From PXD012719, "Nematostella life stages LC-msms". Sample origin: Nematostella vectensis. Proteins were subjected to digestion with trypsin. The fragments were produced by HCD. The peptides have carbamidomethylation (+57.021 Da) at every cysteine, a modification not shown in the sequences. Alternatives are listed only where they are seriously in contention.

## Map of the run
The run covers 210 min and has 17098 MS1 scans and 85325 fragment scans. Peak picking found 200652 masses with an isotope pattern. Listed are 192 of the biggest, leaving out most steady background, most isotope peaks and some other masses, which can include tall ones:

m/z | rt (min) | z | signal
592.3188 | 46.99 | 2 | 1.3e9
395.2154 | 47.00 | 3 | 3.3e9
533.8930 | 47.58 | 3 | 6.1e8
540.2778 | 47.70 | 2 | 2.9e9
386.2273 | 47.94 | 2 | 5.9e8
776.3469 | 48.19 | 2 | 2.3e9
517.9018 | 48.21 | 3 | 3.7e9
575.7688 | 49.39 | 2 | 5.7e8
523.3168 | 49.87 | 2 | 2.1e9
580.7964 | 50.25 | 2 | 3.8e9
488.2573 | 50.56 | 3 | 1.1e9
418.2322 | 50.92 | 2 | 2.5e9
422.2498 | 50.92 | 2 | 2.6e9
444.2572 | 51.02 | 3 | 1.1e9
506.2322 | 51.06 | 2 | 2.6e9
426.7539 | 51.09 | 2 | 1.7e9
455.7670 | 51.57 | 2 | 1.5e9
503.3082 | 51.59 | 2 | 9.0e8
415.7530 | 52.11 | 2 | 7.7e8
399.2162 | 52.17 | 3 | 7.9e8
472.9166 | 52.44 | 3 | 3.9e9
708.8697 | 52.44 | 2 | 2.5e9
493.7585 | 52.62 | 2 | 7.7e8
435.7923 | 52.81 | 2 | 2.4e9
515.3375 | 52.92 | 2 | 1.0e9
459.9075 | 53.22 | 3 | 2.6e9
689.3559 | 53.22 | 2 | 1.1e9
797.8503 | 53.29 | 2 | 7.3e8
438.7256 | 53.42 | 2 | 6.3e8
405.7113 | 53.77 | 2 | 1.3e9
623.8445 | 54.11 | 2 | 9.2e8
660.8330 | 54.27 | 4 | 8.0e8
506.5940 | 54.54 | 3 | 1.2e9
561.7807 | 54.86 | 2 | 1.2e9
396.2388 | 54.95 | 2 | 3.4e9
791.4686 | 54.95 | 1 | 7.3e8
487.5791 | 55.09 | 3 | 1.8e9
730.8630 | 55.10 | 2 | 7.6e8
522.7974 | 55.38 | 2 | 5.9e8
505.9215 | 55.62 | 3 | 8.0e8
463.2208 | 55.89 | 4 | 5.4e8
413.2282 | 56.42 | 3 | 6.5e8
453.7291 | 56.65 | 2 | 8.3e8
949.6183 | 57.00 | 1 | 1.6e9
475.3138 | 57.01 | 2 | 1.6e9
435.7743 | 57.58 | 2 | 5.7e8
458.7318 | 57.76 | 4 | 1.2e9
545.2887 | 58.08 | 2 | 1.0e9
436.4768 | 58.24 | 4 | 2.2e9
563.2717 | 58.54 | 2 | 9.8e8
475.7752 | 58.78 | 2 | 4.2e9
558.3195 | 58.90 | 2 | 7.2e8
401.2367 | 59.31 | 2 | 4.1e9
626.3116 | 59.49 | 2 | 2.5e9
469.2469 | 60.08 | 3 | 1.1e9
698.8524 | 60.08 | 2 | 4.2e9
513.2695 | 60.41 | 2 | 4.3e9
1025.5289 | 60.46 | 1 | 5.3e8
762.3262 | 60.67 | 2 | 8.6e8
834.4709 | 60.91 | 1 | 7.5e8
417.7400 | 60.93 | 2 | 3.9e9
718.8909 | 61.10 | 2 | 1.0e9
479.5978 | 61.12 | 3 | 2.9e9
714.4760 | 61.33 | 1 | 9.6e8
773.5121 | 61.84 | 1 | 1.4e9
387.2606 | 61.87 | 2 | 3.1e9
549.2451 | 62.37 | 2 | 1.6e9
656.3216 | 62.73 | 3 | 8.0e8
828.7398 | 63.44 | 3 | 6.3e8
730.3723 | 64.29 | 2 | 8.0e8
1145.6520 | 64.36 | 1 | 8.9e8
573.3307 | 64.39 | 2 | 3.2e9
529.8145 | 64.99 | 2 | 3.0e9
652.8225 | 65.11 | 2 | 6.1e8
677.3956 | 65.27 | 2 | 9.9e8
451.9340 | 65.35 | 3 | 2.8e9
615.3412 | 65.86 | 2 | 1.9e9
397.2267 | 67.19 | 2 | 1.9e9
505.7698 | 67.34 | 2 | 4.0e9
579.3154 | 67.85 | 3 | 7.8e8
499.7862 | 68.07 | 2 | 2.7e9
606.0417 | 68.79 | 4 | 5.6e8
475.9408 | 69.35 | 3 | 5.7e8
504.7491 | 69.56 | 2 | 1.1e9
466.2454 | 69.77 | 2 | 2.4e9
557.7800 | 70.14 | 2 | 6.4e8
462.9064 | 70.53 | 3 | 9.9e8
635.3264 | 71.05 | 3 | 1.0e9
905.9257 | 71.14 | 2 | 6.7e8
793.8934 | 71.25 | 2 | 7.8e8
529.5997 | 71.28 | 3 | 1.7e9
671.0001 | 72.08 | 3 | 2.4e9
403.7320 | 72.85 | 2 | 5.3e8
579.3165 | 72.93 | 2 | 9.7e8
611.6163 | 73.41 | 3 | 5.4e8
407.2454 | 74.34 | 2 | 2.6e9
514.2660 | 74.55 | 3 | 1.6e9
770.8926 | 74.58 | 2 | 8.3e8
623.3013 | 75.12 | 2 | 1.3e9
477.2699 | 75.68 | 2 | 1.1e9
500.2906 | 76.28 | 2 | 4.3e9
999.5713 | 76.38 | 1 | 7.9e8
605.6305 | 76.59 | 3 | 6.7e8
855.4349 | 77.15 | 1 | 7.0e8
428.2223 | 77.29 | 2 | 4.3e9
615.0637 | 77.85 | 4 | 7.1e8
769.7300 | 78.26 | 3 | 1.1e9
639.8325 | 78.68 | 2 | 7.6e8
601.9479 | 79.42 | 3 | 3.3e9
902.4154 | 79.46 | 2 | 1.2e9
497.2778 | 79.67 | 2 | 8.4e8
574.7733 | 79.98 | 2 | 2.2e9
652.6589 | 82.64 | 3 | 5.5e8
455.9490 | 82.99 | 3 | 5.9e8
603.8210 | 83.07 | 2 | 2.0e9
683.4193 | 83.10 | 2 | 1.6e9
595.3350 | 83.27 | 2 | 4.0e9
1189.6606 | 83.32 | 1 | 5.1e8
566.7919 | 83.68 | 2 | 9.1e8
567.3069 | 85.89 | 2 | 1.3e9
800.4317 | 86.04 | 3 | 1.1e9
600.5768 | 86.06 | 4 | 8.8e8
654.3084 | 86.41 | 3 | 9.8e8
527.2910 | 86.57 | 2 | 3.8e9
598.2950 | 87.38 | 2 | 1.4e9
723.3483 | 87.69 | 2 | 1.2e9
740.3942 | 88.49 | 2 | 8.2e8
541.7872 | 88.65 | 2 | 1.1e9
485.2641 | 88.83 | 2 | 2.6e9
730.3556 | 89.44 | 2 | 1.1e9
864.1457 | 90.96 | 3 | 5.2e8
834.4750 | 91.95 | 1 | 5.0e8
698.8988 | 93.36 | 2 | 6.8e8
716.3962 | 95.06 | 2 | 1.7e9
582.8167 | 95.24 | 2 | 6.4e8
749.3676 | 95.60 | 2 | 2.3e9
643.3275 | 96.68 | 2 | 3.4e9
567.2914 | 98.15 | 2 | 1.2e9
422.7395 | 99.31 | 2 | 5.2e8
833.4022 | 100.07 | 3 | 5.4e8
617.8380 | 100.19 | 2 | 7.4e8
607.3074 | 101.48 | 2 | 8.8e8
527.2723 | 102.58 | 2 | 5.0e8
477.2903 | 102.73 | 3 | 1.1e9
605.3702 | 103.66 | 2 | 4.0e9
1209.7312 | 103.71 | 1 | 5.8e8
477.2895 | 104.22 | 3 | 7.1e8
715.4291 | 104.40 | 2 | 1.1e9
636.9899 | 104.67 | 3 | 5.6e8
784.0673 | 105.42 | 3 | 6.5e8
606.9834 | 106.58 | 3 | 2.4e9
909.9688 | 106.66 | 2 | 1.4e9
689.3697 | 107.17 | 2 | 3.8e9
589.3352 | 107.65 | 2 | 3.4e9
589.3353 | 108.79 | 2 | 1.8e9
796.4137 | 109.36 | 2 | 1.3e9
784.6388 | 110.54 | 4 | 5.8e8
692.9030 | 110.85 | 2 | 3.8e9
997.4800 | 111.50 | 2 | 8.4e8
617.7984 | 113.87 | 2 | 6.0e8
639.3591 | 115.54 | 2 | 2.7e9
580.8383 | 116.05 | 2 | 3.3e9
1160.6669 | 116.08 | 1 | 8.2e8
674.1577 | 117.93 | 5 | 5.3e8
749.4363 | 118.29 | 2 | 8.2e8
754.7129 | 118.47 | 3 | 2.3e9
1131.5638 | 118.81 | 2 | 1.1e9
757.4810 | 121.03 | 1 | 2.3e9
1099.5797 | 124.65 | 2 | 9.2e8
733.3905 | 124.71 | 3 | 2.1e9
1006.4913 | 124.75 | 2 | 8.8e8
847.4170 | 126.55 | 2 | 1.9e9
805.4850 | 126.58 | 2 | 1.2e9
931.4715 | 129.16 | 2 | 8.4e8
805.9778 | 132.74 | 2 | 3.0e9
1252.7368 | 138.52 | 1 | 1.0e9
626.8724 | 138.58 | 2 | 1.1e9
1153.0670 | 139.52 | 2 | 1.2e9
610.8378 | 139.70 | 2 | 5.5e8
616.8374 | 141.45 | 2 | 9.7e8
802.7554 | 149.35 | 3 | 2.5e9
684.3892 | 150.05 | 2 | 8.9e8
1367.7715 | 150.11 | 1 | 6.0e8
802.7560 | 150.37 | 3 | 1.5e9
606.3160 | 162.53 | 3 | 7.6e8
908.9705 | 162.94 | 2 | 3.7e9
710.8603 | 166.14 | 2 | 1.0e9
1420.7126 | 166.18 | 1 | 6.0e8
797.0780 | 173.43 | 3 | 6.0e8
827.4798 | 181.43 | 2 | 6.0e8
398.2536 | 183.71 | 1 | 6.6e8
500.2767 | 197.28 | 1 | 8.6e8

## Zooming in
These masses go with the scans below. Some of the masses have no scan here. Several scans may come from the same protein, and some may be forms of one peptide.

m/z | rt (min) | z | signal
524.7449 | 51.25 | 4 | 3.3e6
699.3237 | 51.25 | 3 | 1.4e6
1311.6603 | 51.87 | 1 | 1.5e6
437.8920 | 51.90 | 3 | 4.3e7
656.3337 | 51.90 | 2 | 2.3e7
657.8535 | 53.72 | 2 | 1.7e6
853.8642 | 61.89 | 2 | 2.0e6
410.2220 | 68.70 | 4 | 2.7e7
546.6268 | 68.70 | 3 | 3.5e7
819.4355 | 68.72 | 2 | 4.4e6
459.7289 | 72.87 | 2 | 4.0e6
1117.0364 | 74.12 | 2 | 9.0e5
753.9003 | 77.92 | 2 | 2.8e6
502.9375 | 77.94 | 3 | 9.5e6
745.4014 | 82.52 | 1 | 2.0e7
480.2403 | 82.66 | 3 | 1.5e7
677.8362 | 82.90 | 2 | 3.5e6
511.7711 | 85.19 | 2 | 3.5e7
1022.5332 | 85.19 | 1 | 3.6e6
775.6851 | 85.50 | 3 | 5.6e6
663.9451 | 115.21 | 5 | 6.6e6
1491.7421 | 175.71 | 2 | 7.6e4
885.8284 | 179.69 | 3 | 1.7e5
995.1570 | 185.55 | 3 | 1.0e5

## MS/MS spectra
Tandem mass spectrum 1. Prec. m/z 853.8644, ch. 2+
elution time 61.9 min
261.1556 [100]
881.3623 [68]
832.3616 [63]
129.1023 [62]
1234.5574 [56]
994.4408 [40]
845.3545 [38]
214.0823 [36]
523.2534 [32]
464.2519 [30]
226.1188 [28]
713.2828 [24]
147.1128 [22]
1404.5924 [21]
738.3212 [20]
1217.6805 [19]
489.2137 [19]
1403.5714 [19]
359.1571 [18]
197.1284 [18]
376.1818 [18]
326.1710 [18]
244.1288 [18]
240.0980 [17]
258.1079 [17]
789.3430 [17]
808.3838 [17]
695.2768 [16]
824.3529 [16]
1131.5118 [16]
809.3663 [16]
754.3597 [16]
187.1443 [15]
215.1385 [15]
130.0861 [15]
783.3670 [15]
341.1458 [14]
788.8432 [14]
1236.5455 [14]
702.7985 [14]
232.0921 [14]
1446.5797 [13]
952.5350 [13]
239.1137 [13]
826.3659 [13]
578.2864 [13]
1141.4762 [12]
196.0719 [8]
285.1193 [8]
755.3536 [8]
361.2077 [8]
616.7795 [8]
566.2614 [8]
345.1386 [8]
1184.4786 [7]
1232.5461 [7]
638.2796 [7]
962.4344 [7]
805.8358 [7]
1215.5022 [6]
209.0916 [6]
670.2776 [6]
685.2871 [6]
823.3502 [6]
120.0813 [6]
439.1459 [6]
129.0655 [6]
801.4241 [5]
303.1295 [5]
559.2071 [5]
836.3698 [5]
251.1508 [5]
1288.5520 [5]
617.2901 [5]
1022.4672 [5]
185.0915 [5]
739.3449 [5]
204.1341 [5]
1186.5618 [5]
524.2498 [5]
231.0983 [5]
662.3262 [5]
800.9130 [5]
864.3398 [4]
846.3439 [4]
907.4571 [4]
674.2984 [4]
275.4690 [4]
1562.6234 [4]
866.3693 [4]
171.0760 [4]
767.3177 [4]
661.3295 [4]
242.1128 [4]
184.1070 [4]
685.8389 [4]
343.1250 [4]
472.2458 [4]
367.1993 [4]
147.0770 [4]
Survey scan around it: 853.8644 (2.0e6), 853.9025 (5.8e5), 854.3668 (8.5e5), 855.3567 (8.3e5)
Peaks accounted for: y1 +K (147.1128), y2 +N (261.1556), y3 +D (376.1818), y4 +F (523.2534), y5 +D (638.2796), y6 +E (767.3177), y7 +G (824.3529), y8 +G (881.3623), y9 +L (994.4408), y10 +H (1131.5118), y10²⁺ (566.2614), y11 +T (1232.5461), y11²⁺ (616.7795), y12²⁺ +D (674.2984), y13 +G (1404.5924), y13²⁺ (702.7985), y14²⁺ +A (738.3212), y15²⁺ +T (788.8432), b2 +[+43.0058]-ST (232.0921), b3 +A (303.1295), b7 (713.2828), b8 +L (826.3659), b12 (1184.4786), b14 +FD (1446.5797), y1-H2O (129.1023), y1-NH3 (130.0861), y2-NH3 (244.1288), y3-NH3 (359.1571), y8-NH3 (864.3398), y9-NH3²⁺ (489.2137), b2-H2O (214.0823), b3-H2O (285.1193), b7-H2O (695.2768), a7 (685.2871), prec-NH3²⁺ (845.3545), int AG (129.0655), int TH (239.1137), int HL (251.1508), int TAGD (345.1386), immonium F (120.0813), y15²⁺+i (789.3430)
Rank 1: [+43.0058]-STAGDTHLGGEDFDNK
Estimated confidence: very likely, 85%
Source protein: Uncharacterized protein (NEMVEDRAFT_v1g189485, A7SG65)

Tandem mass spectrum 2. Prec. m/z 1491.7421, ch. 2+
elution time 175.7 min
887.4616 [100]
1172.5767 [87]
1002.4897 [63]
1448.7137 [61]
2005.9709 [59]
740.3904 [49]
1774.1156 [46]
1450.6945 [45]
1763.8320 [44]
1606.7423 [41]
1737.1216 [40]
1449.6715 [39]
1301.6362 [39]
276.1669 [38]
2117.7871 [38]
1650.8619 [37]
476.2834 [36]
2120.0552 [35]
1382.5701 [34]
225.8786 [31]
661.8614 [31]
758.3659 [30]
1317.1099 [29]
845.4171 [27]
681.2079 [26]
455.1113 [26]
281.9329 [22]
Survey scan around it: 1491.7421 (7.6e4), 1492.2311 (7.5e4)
Peaks accounted for: y2 +TR (276.1669), y4 +SI (476.2834), y6 +YT (740.3904), y7 +F (887.4616), y8 +D (1002.4897), y11 +EGI (1301.6362), y12 +F (1448.7137), y15 +DSL (1763.8320), y17 +EI (2005.9709), b8-H2O (758.3659)
Rank 1: TLSSSTQASIEIDSLFEGIDFYTSITR at M+1
Estimated confidence: very likely, 90%
Source protein: Uncharacterized protein (NEMVEDRAFT_v1g189485, A7SG65)

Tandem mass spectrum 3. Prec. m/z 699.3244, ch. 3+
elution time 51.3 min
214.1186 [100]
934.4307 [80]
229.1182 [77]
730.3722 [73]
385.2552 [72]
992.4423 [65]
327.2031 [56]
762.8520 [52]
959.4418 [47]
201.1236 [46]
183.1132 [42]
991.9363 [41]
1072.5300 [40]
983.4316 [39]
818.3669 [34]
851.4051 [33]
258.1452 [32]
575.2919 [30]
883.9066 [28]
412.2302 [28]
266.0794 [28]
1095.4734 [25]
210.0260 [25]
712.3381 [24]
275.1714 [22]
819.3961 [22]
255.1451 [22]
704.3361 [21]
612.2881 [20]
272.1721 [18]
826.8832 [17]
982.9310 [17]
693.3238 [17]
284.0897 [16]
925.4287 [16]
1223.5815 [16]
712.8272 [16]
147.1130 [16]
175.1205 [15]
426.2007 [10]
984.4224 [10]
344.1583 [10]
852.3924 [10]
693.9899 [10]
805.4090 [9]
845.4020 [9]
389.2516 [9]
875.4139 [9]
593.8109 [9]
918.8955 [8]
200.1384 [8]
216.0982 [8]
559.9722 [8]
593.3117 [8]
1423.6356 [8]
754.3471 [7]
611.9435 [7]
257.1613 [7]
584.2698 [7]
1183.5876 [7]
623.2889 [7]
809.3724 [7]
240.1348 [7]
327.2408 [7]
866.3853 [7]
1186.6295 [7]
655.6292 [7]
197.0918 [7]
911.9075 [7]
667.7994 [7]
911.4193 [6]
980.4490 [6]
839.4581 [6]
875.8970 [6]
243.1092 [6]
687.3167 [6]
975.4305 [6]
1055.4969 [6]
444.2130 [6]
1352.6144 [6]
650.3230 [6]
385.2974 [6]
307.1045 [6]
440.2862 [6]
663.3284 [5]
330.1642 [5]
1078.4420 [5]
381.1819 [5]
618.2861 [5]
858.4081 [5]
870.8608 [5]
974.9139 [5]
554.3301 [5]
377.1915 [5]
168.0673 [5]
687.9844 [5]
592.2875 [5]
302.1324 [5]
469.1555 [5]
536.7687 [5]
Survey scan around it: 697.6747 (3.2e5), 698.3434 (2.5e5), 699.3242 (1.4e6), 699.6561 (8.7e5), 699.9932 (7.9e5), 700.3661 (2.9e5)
Peaks accounted for: y1 +K (147.1130), y2 +Q (275.1714), y3 +H (412.2302), y4 +Y (575.2919), y5 +E (704.3361), y6 +F (851.4051), y6²⁺ (426.2007), y7 +E (980.4490), y8 +D (1095.4734), y9 +K (1223.5815), y9²⁺ (612.2881), y10 +E (1352.6144), y11 +A (1423.6356), y12²⁺ +T (762.8520), y13²⁺ +Q (826.8832), y14²⁺ +N (883.9066), y15²⁺ +T (934.4307), y16²⁺ +D (991.9363), b2 +LD (229.1182), b3 +T (330.1642), b4 +N (444.2130), b11²⁺ (623.2889), b16²⁺ (975.4305), y2-H2O (257.1613), y2-NH3 (258.1452), y5-NH3 (687.3167), y5-NH3²⁺ (344.1583), y8-NH3 (1078.4420), y10-H2O²⁺ (667.7994), y12-NH3²⁺ (754.3471), y13-NH3²⁺ (818.3669), y15-H2O²⁺ (925.4287), y16-H2O²⁺ (982.9310), y16-NH3²⁺ (983.4316), a2 (201.1236), prec-H2O³⁺ (693.3238), int TN (216.0982), int NQ (243.1092), int TAE (302.1324), y16²⁺+i (992.4423)
Rank 1: LDTNQTAEKDEFEYHQK
Estimated confidence: near certain, 99%
Source protein: Uncharacterized protein (NEMVEDRAFT_v1g189485, A7SG65)

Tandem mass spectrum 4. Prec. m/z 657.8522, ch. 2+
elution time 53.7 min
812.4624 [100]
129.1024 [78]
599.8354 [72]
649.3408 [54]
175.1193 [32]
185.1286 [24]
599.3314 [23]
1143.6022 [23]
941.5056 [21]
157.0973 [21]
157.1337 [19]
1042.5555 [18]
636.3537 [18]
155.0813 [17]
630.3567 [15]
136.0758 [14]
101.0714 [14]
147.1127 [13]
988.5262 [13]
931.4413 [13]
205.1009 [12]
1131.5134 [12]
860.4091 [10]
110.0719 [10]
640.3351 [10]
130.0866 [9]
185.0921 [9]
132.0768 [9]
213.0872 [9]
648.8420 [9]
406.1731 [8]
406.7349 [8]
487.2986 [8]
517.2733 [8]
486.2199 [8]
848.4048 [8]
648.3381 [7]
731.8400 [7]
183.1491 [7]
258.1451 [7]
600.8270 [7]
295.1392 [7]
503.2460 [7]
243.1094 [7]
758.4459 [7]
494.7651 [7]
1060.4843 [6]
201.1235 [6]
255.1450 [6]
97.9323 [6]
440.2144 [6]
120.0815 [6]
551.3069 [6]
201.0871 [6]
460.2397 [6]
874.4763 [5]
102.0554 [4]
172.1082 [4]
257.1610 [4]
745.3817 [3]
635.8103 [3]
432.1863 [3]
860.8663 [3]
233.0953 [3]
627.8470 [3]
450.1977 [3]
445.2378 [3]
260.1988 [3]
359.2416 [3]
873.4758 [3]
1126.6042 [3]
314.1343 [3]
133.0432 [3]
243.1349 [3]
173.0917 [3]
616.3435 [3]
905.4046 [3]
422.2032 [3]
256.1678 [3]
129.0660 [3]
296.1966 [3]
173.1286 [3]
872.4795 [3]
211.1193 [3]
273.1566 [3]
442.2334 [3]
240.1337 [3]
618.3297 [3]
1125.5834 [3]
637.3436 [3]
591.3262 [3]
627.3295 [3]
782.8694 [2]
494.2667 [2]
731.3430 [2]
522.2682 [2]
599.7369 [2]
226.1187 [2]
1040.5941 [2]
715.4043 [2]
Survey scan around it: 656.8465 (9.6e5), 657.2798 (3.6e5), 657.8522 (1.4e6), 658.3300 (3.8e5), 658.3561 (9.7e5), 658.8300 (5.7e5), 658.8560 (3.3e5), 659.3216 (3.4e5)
Peaks accounted for: y1 +R (175.1193), y3 +AI (359.2416), y4 +Q (487.2986), y5 +E (616.3435), y6 +V (715.4043), y7 +P (812.4624), y7²⁺ (406.7349), y8 +E (941.5056), y9 +T (1042.5555), y10 +T (1143.6022), b1 +[+43.0058]-K (172.1082), b2 +T (273.1566), b4 +TE (503.2460), y10-H2O (1125.5834), b2-H2O (255.1450), b4-NH3 (486.2199), prec-NH3²⁺ (649.3408), int EQAI (442.2334), immonium Q (101.0714), immonium E (102.0554)
Rank 1: [+43.0058]-KTTEPVEQAIR
Estimated confidence: likely, 70%
Next best: K[+43.0058]TTEPVEQAIR (long shot, 15%)
The peaks do not settle the modification site.
Source protein: Uncharacterized protein (NEMVEDRAFT_v1g189485, A7SG65)

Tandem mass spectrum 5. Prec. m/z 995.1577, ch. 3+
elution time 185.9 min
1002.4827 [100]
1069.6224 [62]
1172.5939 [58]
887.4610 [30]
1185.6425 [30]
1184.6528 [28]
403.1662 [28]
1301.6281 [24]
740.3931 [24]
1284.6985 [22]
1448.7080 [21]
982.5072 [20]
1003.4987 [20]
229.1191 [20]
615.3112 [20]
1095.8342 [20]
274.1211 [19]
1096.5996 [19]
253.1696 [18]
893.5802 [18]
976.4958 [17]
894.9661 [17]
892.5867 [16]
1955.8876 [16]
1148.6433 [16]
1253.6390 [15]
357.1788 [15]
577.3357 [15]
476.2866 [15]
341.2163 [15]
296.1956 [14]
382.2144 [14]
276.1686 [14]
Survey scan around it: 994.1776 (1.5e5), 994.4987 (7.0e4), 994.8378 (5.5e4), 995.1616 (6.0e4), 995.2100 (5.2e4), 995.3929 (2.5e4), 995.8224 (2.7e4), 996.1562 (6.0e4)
Peaks accounted for: y2 +TR (276.1686), y4 +SI (476.2866), y5 +T (577.3357), y6 +Y (740.3931), y7 +F (887.4610), y8 +D (1002.4827), y10 +GI (1172.5939), y11 +E (1301.6281), y12 +F (1448.7080), y17²⁺ (1003.4987), y22²⁺ (1253.6390), b10 (976.4958), int ID (229.1191)
Rank 1: TLSSSTQASIEIDSLFEGIDFYTSITR at M+2
Estimated confidence: very likely, 85%
Source protein: Uncharacterized protein (NEMVEDRAFT_v1g189485, A7SG65)

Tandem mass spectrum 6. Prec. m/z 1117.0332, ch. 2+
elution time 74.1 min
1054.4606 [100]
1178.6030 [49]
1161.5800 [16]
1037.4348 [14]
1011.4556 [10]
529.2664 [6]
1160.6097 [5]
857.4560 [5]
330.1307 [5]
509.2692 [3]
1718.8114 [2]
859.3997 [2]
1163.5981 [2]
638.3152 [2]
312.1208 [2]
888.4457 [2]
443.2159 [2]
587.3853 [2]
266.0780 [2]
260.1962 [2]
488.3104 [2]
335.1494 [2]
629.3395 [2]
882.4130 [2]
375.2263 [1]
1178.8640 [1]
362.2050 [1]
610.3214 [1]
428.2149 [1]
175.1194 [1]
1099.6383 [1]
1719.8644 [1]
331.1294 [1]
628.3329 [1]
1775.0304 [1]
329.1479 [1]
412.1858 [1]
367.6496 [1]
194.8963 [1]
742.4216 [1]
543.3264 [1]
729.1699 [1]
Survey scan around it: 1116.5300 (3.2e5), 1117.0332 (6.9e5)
Peaks accounted for: -
Rank 1: no confident match

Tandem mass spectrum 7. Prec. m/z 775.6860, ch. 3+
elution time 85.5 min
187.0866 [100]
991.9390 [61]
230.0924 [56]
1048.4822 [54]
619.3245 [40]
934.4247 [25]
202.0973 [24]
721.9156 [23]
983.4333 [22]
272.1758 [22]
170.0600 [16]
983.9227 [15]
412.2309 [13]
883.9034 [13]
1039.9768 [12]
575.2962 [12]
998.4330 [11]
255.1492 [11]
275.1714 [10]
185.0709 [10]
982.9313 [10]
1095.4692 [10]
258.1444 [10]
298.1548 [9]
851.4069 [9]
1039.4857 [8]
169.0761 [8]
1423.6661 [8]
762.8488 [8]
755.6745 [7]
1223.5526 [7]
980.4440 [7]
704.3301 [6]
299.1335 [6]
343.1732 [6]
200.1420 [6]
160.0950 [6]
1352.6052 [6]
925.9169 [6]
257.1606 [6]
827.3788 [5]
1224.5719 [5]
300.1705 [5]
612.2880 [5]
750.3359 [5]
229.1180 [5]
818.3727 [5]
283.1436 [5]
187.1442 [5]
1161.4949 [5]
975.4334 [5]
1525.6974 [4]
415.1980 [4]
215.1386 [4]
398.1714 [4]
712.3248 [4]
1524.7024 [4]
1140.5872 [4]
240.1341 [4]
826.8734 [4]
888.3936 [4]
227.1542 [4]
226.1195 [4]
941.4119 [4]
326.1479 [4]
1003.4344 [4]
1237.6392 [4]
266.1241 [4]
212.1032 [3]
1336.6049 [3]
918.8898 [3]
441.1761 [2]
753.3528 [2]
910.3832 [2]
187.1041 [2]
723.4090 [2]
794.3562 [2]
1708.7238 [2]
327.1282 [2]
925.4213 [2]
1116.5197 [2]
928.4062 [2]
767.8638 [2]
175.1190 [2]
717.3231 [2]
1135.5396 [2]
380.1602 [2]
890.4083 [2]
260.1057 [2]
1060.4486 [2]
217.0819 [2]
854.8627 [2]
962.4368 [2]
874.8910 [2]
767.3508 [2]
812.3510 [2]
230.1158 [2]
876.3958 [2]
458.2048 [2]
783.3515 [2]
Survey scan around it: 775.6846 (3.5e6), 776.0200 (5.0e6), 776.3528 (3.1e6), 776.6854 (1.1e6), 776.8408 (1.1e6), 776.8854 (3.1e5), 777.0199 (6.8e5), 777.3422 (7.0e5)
Against scan 3, this peptide measures about 229.08 Da heavier. The peaks in common include scan 3's y9²⁺, y10, y11, y12²⁺, y13²⁺, y14²⁺, y15²⁺ and y16²⁺. Moved by the same mass: that scan's b2 to 458.2048 (b3 here).
Peaks accounted for: y2 +QK (275.1714), y3 +H (412.2309), y4 +Y (575.2962), y5 +E (704.3301), y6 +F (851.4069), y7 +E (980.4440), y8 +D (1095.4692), y9 +K (1223.5526), y9²⁺ (612.2880), y10 +E (1352.6052), y11 +A (1423.6661), y11²⁺ (712.3248), y12 +T (1524.7024), y12²⁺ (762.8488), y13²⁺ +Q (826.8734), y14²⁺ +N (883.9034), y15²⁺ +T (934.4247), y16²⁺ +D (991.9390), y17²⁺ +L (1048.4822), b1 +[+43.0058]-W (230.0924), b2 +L (343.1732), b3 +D (458.2048), y2-H2O (257.1606), y2-NH3 (258.1444), y7-H2O (962.4368), y13-NH3²⁺ (818.3727), y14-H2O²⁺ (874.8910), y15-H2O²⁺ (925.4213), y15-NH3²⁺ (925.9169), y16-H2O²⁺ (982.9313), y16-NH3²⁺ (983.4333), y17-H2O²⁺ (1039.4857), y17-NH3²⁺ (1039.9768), b6-H2O (783.3515), a1 (202.0973), int DT (217.0819), int LD (229.1180), int HQ (266.1241), y13²⁺+i (827.3788), y12+i (1525.6974)
Rank 1: [+43.0058]-WLDTNQTAEKDEFEYHQK
Estimated confidence: likely, 65%
Source protein: Uncharacterized protein (NEMVEDRAFT_v1g189485, A7SG65), if the peptide is right

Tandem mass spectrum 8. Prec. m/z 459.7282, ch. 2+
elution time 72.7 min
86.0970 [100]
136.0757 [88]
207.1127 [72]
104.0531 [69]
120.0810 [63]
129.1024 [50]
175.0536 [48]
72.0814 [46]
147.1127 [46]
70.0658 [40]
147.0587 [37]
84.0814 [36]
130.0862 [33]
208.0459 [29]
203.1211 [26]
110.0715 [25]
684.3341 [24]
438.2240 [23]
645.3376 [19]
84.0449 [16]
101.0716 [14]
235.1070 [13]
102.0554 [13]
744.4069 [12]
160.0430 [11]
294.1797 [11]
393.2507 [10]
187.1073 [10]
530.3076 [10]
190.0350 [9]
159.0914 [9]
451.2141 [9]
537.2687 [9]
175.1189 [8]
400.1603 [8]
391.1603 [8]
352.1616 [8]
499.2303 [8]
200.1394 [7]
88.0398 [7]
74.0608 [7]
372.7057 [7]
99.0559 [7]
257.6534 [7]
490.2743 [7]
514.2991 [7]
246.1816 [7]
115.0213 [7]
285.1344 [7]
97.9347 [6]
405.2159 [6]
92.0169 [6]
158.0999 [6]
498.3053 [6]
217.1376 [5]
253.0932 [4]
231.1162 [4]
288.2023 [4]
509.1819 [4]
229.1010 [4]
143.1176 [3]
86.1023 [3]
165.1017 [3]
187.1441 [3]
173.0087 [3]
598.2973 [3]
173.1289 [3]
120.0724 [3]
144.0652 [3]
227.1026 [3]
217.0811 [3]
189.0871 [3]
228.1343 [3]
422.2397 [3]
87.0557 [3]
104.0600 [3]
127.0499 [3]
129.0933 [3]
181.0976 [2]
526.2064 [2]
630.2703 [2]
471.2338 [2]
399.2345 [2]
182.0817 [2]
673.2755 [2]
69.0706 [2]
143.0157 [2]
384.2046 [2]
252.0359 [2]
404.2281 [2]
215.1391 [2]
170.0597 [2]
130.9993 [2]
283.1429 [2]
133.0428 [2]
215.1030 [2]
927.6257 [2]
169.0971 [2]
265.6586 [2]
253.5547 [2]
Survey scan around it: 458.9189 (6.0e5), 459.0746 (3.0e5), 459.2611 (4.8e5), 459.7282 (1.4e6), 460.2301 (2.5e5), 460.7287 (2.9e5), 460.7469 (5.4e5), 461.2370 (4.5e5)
Peaks accounted for: y1 +K (147.1127), y2 +V (246.1816), y3 +F (393.2507), y4 +H (530.3076), y4²⁺ (265.6586), y5 +D (645.3376), y6 +V (744.4069), y6²⁺ (372.7057), b1 +[+43.0058]-M (175.0536), b4 +VDH (526.2064), b5 +F (673.2755), y1-H2O (129.1024), y1-NH3 (130.0862), a1 (147.0587), prec-NH3²⁺ (451.2141), int VDH (352.1616), int HFV (384.2046), int DHF (400.1603), int VDHF (499.2303), immonium V (72.0814), immonium K-NH3 (84.0814), immonium D (88.0398), immonium M (104.0531), immonium H (110.0715), immonium F (120.0810)
Rank 1: [+43.0058]-MVDHFVK
Estimated confidence: very likely, 90%
Source protein: Uncharacterized protein (NEMVEDRAFT_v1g189485, A7SG65)

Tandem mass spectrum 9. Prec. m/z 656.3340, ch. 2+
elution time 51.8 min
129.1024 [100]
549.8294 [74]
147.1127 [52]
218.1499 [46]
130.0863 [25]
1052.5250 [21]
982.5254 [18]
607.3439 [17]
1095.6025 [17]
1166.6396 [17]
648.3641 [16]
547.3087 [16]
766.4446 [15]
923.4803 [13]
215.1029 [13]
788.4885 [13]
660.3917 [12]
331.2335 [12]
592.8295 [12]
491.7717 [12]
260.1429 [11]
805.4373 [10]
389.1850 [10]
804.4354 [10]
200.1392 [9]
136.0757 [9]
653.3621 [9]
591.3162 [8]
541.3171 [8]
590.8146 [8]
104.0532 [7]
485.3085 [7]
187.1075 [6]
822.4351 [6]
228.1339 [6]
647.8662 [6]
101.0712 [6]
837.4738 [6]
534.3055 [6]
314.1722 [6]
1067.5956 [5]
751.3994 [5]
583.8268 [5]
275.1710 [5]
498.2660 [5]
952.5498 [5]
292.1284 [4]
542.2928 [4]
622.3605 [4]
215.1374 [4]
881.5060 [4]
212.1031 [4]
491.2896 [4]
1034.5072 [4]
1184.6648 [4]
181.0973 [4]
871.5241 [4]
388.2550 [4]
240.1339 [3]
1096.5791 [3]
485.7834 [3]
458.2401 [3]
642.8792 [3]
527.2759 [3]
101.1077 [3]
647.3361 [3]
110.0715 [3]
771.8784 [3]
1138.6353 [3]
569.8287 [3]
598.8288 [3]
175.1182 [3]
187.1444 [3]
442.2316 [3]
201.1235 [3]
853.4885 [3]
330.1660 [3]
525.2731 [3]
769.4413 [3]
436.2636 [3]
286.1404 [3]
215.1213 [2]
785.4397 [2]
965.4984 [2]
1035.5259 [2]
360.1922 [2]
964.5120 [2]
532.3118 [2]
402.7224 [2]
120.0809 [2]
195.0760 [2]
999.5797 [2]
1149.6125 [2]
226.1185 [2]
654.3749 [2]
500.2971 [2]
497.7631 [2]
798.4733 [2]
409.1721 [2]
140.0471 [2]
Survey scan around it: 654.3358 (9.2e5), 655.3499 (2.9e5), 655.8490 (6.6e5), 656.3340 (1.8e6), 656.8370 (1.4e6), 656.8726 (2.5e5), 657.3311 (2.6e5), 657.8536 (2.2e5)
Peaks accounted for: y1 +K (147.1127), y2 +A (218.1499), y3 +G (275.1710), y4 +L (388.2550), y6 +AY (622.3605), y7 +E (751.3994), y8 +A (822.4351), y9 +T (923.4803), y10 +E (1052.5250), y11²⁺ +K (590.8146), b2 +MK (260.1429), b3 +E (389.1850), y1-H2O (129.1024), y1-NH3 (130.0863), y2-H2O (200.1392), y2-NH3 (201.1235), y10-H2O (1034.5072), immonium K (101.1077), immonium M (104.0532), immonium Y (136.0757), y11²⁺+i (591.3162)
Rank 1: MKETAEAYLGAK
Estimated confidence: near certain, 99%
Source protein: Uncharacterized protein (NEMVEDRAFT_v1g189485, A7SG65)

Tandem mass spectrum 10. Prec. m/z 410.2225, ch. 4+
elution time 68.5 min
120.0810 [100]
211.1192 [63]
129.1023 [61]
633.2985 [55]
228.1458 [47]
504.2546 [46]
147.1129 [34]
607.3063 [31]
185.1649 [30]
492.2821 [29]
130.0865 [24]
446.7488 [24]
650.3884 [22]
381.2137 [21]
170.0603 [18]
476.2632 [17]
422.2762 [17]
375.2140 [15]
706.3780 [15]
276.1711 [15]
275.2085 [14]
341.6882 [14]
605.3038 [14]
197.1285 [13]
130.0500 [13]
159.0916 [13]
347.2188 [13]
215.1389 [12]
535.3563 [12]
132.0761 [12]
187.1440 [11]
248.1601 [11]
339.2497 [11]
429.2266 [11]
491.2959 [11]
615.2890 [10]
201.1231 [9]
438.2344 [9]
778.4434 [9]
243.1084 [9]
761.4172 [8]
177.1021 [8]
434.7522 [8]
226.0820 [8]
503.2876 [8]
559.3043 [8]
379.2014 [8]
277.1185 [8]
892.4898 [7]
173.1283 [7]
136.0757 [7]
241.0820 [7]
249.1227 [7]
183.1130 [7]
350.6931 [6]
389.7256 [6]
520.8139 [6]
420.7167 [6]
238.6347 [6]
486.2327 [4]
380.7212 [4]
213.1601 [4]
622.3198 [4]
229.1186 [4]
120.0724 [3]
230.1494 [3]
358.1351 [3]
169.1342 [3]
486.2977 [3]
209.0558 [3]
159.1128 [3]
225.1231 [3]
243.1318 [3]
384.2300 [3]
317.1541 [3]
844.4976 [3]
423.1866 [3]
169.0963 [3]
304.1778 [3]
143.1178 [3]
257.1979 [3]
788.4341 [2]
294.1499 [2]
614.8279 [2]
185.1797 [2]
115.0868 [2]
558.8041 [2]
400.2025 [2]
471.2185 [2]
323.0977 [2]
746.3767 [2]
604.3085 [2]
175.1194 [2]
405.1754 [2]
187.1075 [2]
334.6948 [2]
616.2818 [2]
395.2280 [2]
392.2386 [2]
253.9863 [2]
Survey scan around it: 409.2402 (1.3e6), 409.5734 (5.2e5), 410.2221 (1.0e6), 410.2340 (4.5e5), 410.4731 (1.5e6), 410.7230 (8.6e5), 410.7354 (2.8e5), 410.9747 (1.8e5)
Peaks accounted for: y1 +K (147.1129), y2 +K (275.2085), y3 +F (422.2762), y4 +L (535.3563), y5 +D (650.3884), y6 +Q (778.4434), y6²⁺ (389.7256), y7 +N (892.4898), y7²⁺ (446.7488), y8²⁺ +L (503.2876), b2 +AR (228.1458), b3 +F (375.2140), b4 +E (504.2546), b5 +E (633.2985), b5²⁺ (317.1541), b6 +L (746.3767), y1-H2O (129.1023), y1-NH3 (130.0865), y2-H2O (257.1979), y6-NH3 (761.4172), y6-H2O²⁺ (380.7212), y6-NH3²⁺ (381.2137), y7-NH3²⁺ (438.2344), y9-H2O²⁺ (558.8041), y9-NH3²⁺ (559.3043), b2-NH3 (211.1192), b5-H2O (615.2890), b5-NH3 (616.2818), b8-NH3²⁺ (486.2327), a3 (347.2188), a4 (476.2632), a5 (605.3038), int DL-CO (201.1231), int EL-CO (215.1389), int EL-H2O (225.1231), int DL (229.1186), int NQ (243.1084), int EL (243.1318), int FE-CO (249.1227), int FK (276.1711), int FE (277.1185), int RF (304.1778), int NQD (358.1351), int LNQD (471.2185), immonium F (120.0810)
Rank 1: ARFEELNQDLFKK
Estimated confidence: near certain, 99%
Source protein: Uncharacterized protein (NEMVEDRAFT_v1g189485, A7SG65)

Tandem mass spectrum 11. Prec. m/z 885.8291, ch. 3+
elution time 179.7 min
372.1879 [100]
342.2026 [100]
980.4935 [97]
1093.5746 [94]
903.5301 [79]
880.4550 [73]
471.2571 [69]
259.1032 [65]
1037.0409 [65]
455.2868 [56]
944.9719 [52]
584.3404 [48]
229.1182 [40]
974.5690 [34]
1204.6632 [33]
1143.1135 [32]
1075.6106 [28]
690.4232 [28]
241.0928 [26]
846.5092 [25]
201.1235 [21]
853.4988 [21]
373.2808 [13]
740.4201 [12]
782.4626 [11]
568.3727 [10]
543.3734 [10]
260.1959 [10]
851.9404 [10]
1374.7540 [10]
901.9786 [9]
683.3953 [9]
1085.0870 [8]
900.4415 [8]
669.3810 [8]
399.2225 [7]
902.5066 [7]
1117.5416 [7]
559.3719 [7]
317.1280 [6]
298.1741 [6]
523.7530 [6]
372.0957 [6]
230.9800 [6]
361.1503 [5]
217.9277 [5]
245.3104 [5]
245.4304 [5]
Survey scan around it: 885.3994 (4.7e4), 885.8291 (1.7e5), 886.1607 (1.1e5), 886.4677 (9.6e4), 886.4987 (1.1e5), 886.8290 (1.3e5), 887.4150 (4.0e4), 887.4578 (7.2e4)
Peaks accounted for: y2 +IK (260.1959), y3 +L (373.2808), y5 +SV (559.3719), y6 +M (690.4232), y8 +GV (846.5092), y9 +G (903.5301), y10 +A (974.5690), y11 +T (1075.6106), y12 +E (1204.6632), y14 +GI (1374.7540), y18²⁺ (901.9786), b2 +DL (229.1182), b3 +L (342.2026), b4 +L (455.2868), b5 +L (568.3727), b6 +D (683.3953), b7 +V (782.4626), b8 +A (853.4988), a2 (201.1235), int PLS (298.1741), int LDVA (399.2225)
Rank 1: DLLLLDVAPLSMGIETAGGVMSVLIK
Estimated confidence: near certain, 99%
Source protein: Uncharacterized protein (NEMVEDRAFT_v1g189485, A7SG65)

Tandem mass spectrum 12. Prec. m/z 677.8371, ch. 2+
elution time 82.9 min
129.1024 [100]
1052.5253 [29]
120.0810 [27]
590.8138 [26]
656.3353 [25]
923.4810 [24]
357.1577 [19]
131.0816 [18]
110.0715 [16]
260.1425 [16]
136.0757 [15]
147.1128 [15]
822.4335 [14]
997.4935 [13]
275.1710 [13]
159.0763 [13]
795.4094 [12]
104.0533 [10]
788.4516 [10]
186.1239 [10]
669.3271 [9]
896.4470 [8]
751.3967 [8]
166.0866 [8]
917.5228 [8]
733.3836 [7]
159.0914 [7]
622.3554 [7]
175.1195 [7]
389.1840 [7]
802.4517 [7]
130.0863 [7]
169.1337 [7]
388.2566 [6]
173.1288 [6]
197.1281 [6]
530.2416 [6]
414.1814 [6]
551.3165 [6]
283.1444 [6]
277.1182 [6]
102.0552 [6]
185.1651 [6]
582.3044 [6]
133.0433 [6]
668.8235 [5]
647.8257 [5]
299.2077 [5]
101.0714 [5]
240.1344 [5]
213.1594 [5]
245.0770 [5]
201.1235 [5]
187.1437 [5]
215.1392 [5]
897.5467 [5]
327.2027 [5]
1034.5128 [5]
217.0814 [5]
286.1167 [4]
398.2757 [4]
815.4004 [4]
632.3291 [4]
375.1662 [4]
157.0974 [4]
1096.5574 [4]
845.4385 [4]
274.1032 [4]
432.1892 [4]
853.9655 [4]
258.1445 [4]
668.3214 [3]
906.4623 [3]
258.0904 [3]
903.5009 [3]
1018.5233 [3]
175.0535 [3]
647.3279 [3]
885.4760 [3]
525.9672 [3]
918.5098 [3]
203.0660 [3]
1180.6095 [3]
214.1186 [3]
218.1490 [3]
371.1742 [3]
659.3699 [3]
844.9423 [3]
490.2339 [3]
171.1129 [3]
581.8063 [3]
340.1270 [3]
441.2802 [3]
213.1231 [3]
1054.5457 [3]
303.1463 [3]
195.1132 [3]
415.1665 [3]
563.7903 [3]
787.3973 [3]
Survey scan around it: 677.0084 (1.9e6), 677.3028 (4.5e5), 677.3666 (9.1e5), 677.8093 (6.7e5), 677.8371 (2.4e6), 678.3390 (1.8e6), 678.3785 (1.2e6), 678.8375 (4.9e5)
Against scan 9, the neutral mass is about 43.01 Da heavier. Recurring here: scan 9's y3, y4, y6, y7, y8, y9, y10 and y11²⁺. Shifted by that mass: that scan's b2 to 303.1463, b3 to 432.1892.
Peaks accounted for: y1 +K (147.1128), y2 +A (218.1490), y3 +G (275.1710), y4 +L (388.2566), y5 +Y (551.3165), y6 +A (622.3554), y7 +E (751.3967), y8 +A (822.4335), y9 +T (923.4810), y10 +E (1052.5253), y11 +K (1180.6095), y11²⁺ (590.8138), b1 +[+43.0058]-M (175.0535), b2 +K (303.1463), b3 +E (432.1892), y1-H2O (129.1024), y1-NH3 (130.0863), y2-NH3 (201.1235), y3-NH3 (258.1445), y7-H2O (733.3836), y9-NH3 (906.4623), y10-H2O (1034.5128), y11-H2O²⁺ (581.8063), y11-NH3²⁺ (582.3044), b2-NH3 (286.1167), b3-H2O (414.1814), b3-NH3 (415.1665), prec-H2O²⁺ (668.8235), prec-NH3²⁺ (669.3271), immonium E (102.0552), immonium M (104.0533), immonium Y (136.0757)
Rank 1: [+43.0058]-MKETAEAYLGAK
Estimated confidence: very likely, 90%
Source protein: Uncharacterized protein (NEMVEDRAFT_v1g189485, A7SG65)

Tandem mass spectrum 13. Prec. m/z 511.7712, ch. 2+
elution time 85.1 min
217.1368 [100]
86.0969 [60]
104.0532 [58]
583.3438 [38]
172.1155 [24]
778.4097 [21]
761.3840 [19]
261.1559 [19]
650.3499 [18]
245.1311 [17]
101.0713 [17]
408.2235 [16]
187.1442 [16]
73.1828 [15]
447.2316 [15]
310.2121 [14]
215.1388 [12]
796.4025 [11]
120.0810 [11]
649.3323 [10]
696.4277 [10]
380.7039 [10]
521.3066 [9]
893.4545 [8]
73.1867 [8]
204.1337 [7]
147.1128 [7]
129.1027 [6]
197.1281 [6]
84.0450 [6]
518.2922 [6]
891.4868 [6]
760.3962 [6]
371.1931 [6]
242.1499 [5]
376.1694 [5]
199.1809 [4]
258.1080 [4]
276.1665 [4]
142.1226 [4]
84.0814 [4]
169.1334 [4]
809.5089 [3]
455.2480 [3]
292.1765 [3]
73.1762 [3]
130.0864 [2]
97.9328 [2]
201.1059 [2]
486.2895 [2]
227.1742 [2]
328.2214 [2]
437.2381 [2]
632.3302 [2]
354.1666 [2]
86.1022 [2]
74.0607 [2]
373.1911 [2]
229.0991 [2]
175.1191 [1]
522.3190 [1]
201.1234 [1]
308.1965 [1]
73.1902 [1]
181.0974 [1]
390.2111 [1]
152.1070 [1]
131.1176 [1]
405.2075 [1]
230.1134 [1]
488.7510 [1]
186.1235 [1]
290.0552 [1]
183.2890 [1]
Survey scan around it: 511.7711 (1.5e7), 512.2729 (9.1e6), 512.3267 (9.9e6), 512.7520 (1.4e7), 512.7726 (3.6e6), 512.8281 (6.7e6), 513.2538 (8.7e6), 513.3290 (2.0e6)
Peaks accounted for: y1 +K (147.1128), y2 +G (204.1337), y3 +G (261.1559), y4 +F (408.2235), y5 +L (521.3066), y6 +E (650.3499), y7 +Q (778.4097), y8 +L (891.4868), b2 +ML (245.1311), b3 +Q (373.1911), y1-H2O (129.1027), y1-NH3 (130.0864), y2-H2O (186.1235), y4-H2O (390.2111), y7-H2O (760.3962), y7-NH3 (761.3840), y7-H2O²⁺ (380.7039), a2 (217.1368), int QE-CO (230.1134), int LQ (242.1499), int QE (258.1080), int LQE (371.1931), immonium E-H2O (84.0450), immonium K-NH3 (84.0814), immonium L/I (86.0969), immonium Q (101.0713), immonium M (104.0532), immonium F (120.0810)
Rank 1: MLQELFGGK
Estimated confidence: near certain, 99%
Source protein: Uncharacterized protein (NEMVEDRAFT_v1g189485, A7SG65)

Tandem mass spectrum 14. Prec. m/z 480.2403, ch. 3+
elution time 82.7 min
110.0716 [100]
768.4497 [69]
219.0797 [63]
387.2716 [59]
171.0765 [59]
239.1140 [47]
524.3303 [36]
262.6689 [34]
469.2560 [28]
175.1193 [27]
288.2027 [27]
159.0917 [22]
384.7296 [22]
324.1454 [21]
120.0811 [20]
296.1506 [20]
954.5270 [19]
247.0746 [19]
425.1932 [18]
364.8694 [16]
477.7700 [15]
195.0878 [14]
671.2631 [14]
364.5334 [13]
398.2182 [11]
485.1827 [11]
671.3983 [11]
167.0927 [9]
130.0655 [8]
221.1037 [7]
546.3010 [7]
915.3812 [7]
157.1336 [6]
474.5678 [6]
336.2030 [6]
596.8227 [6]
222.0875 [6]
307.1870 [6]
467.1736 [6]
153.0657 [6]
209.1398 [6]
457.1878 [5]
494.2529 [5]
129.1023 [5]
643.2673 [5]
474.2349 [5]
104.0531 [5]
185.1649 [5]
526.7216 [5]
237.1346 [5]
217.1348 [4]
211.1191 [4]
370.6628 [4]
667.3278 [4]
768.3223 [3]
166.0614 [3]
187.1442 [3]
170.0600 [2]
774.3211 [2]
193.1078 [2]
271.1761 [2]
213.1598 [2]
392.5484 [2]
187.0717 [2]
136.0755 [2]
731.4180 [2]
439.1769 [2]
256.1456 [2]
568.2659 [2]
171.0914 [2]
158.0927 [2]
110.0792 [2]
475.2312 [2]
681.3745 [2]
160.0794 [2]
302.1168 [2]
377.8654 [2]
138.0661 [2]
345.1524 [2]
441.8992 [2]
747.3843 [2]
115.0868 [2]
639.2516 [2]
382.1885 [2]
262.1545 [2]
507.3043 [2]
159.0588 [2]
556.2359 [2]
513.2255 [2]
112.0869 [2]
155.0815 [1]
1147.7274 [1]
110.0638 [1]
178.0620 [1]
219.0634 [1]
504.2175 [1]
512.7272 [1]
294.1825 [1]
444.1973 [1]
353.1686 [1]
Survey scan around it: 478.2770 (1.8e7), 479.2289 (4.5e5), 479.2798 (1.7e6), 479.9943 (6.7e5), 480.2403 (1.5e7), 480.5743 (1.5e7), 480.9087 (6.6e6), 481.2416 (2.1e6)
Peaks accounted for: y1 +R (175.1193), y2 +I (288.2027), y3 +V (387.2716), y4 +H (524.3303), y4²⁺ (262.6689), y5 +F (671.3983), y5²⁺ (336.2030), y6 +P (768.4497), y6²⁺ (384.7296), y7 +W (954.5270), y7²⁺ (477.7700), y8²⁺ +H (546.3010), y8³⁺ (364.5334), y9²⁺ +T (596.8227), y9³⁺ (398.2182), y10³⁺ +M (441.8992), b2 +DM (247.0746), b4 +TH (485.1827), b5 +W (671.2631), b7 +PF (915.3812), b8²⁺ +H (526.7216), y1-NH3 (158.0927), y2-NH3 (271.1761), y4-NH3 (507.3043), y7-NH3²⁺ (469.2560), b4-H2O (467.1736), a2 (219.0797), a4 (457.1878), a5 (643.2673), prec-H2O³⁺ (474.2349), prec-NH3³⁺ (474.5678), int VI-CO (185.1649), int HV-CO (209.1398), int TH-CO (211.1191), int VI (213.1598), int TH-H2O (221.1037), int HV (237.1346), int TH (239.1140), int HW-CO (296.1506), int HW (324.1454), int PFH (382.1885), int THW (425.1932), int MTHW (556.2359), int HWPF (568.2659), immonium M (104.0531), immonium H (110.0716), immonium R-NH3 (112.0869), immonium F (120.0811), immonium W (159.0917), y8³⁺+i (364.8694)
Rank 1: DMTHWPFHVIR
Estimated confidence: near certain, 99%
Source protein: Uncharacterized protein (NEMVEDRAFT_v1g189485, A7SG65)

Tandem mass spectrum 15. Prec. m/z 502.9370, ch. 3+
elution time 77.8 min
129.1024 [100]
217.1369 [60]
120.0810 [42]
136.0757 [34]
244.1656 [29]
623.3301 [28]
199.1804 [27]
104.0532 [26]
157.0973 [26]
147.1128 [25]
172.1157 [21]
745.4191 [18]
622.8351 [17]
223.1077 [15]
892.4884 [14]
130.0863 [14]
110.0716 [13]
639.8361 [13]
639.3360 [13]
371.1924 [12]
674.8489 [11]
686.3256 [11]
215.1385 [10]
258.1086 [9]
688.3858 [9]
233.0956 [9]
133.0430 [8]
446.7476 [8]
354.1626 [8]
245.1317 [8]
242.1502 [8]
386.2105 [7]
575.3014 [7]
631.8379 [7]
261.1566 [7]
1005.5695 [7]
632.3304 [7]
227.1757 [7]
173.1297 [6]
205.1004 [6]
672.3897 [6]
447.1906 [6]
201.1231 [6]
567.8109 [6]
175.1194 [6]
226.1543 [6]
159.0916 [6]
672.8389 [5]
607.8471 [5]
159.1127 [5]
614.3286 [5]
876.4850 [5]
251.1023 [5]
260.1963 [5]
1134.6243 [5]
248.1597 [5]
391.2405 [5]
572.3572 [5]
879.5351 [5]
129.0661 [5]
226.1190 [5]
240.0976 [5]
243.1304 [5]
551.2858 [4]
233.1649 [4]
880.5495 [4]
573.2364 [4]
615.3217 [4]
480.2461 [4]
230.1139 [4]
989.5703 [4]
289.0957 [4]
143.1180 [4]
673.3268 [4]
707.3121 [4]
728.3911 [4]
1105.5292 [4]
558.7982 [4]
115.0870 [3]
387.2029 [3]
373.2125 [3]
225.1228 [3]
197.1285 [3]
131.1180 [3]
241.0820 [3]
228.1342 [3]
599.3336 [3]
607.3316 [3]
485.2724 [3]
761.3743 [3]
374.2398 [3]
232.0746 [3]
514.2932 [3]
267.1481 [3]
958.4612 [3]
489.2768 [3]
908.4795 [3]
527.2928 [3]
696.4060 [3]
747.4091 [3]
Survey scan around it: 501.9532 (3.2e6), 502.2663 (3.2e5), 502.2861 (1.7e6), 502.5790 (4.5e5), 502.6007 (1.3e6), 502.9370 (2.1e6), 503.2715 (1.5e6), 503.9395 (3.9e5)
Compared with scan 13, the neutral mass is about 484.26 Da heavier. Shared peaks include that scan's b2 and y1. Moved by the same mass: that scan's y3 to 745.4191 (y7 here), y4 to 892.4884 (y8 here), y5 to 1005.5695 (y9 here), y6 to 1134.6243 (y10 here).
Peaks accounted for: y1 +K (147.1128), y2 +N (261.1566), y3 +L (374.2398), y7 (745.4191), y7²⁺ (373.2125), y8 +F (892.4884), y8²⁺ (446.7476), y9 +L (1005.5695), y10 +E (1134.6243), y10²⁺ (567.8109), y11²⁺ +Q (631.8379), b2 +ML (245.1317), b5 +QEL (615.3217), y1-H2O (129.1024), y1-NH3 (130.0863), y4-H2O (485.2724), y7-NH3 (728.3911), y11-H2O²⁺ (622.8351), y11-NH3²⁺ (623.3301), a2 (217.1369), int LQE (371.1924), immonium M (104.0532), immonium F (120.0810)
Rank 1: MLQELFGGKELNK
Estimated confidence: near certain, 99%
Source protein: Uncharacterized protein (NEMVEDRAFT_v1g189485, A7SG65)

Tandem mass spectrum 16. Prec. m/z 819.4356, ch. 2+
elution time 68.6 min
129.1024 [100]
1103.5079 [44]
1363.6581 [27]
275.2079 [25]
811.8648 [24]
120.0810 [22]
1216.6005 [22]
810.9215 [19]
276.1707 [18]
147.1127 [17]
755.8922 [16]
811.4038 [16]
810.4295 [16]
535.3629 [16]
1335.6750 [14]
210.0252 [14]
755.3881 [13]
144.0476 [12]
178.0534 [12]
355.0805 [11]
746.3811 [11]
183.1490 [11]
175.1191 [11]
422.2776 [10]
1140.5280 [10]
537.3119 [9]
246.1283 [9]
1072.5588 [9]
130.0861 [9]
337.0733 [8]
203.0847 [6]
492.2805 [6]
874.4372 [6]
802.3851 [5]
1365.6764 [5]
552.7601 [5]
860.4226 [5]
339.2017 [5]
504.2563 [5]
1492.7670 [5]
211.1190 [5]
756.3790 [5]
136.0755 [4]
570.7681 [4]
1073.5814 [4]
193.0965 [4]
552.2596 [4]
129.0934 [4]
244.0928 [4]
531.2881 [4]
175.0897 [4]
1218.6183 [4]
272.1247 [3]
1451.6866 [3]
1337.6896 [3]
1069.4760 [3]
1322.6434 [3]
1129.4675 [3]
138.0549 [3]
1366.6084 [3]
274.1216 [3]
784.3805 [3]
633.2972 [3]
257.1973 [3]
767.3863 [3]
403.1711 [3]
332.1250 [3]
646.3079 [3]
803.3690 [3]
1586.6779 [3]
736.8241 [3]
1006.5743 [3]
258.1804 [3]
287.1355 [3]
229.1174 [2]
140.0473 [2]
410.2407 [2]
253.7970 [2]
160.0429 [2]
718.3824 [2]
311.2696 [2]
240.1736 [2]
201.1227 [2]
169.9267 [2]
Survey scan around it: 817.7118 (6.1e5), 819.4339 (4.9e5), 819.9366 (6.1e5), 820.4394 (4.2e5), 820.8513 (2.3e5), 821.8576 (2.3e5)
The same neutral mass as scan 10, at another charge and at about the same time. Recurring here: that scan's b4, b5, b6, y1, y2, y3 and y4.
Peaks accounted for: y1 +K (147.1127), y2 +K (275.2079), y3 +F (422.2776), y4 +L (535.3629), b4 (504.2563), b5 +E (633.2972), b6 +L (746.3811), b7 +N (860.4226), b9 +QD (1103.5079), b9²⁺ (552.2596), b10 +L (1216.6005), b11 +F (1363.6581), y1-H2O (129.1024), y1-NH3 (130.0861), y2-H2O (257.1973), y2-NH3 (258.1804), b2-NH3 (211.1190), a11 (1335.6750), prec-H2O²⁺ (810.4295), prec-NH3²⁺ (810.9215), immonium F (120.0810), b9²⁺+i (552.7601)
Rank 1: ARFEELNQDLFKK
Estimated confidence: near certain, 99%
Source protein: Uncharacterized protein (NEMVEDRAFT_v1g189485, A7SG65)

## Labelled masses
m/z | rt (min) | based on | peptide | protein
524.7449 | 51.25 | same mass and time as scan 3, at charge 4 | LDTNQTAEKDEFEYHQK | Uncharacterized protein (A7SG65)
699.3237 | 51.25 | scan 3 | LDTNQTAEKDEFEYHQK | Uncharacterized protein (A7SG65)
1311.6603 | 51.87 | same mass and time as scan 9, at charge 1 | MKETAEAYLGAK | Uncharacterized protein (A7SG65)
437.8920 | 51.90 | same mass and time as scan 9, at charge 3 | MKETAEAYLGAK | Uncharacterized protein (A7SG65)
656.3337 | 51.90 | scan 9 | MKETAEAYLGAK | Uncharacterized protein (A7SG65)
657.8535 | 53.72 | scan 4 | [+43.0058]-KTTEPVEQAIR (site uncertain) | Uncharacterized protein (A7SG65)
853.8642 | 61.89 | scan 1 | [+43.0058]-STAGDTHLGGEDFDNK | Uncharacterized protein (A7SG65)
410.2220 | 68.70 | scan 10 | ARFEELNQDLFKK | Uncharacterized protein (A7SG65)
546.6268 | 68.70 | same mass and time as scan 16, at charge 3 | ARFEELNQDLFKK | Uncharacterized protein (A7SG65)
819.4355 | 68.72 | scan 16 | ARFEELNQDLFKK | Uncharacterized protein (A7SG65)
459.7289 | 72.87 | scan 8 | [+43.0058]-MVDHFVK | Uncharacterized protein (A7SG65)
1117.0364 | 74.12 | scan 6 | not assigned | -
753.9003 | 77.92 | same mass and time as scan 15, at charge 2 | MLQELFGGKELNK | Uncharacterized protein (A7SG65)
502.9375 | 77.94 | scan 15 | MLQELFGGKELNK | Uncharacterized protein (A7SG65)
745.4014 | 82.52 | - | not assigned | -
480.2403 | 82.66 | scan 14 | DMTHWPFHVIR | Uncharacterized protein (A7SG65)
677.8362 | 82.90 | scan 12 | [+43.0058]-MKETAEAYLGAK | Uncharacterized protein (A7SG65)
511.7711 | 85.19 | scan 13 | MLQELFGGK | Uncharacterized protein (A7SG65)
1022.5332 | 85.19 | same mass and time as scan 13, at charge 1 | MLQELFGGK | Uncharacterized protein (A7SG65)
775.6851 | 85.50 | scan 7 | [+43.0058]-WLDTNQTAEKDEFEYHQK (uncertain) | Uncharacterized protein (A7SG65), if the peptide is right
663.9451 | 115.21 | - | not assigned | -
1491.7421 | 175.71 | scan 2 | TLSSSTQASIEIDSLFEGIDFYTSITR at M+1 | Uncharacterized protein (A7SG65)
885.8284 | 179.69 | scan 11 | DLLLLDVAPLSMGIETAGGVMSVLIK | Uncharacterized protein (A7SG65)
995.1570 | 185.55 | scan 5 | TLSSSTQASIEIDSLFEGIDFYTSITR at M+2 | Uncharacterized protein (A7SG65)

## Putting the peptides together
- Scans 1, 2, 3, 4, 5, 8, 9, 10, 11, 12, 13, 14, 15 and 16: 11 peptides of Uncharacterized protein (NEMVEDRAFT_v1g189485, A7SG65). These scans cover residues 86-96, 127-138, 221-243, 273-322, 351-363, 392-417 and 583-599 of its 655 residues. Scan 7 may belong here too.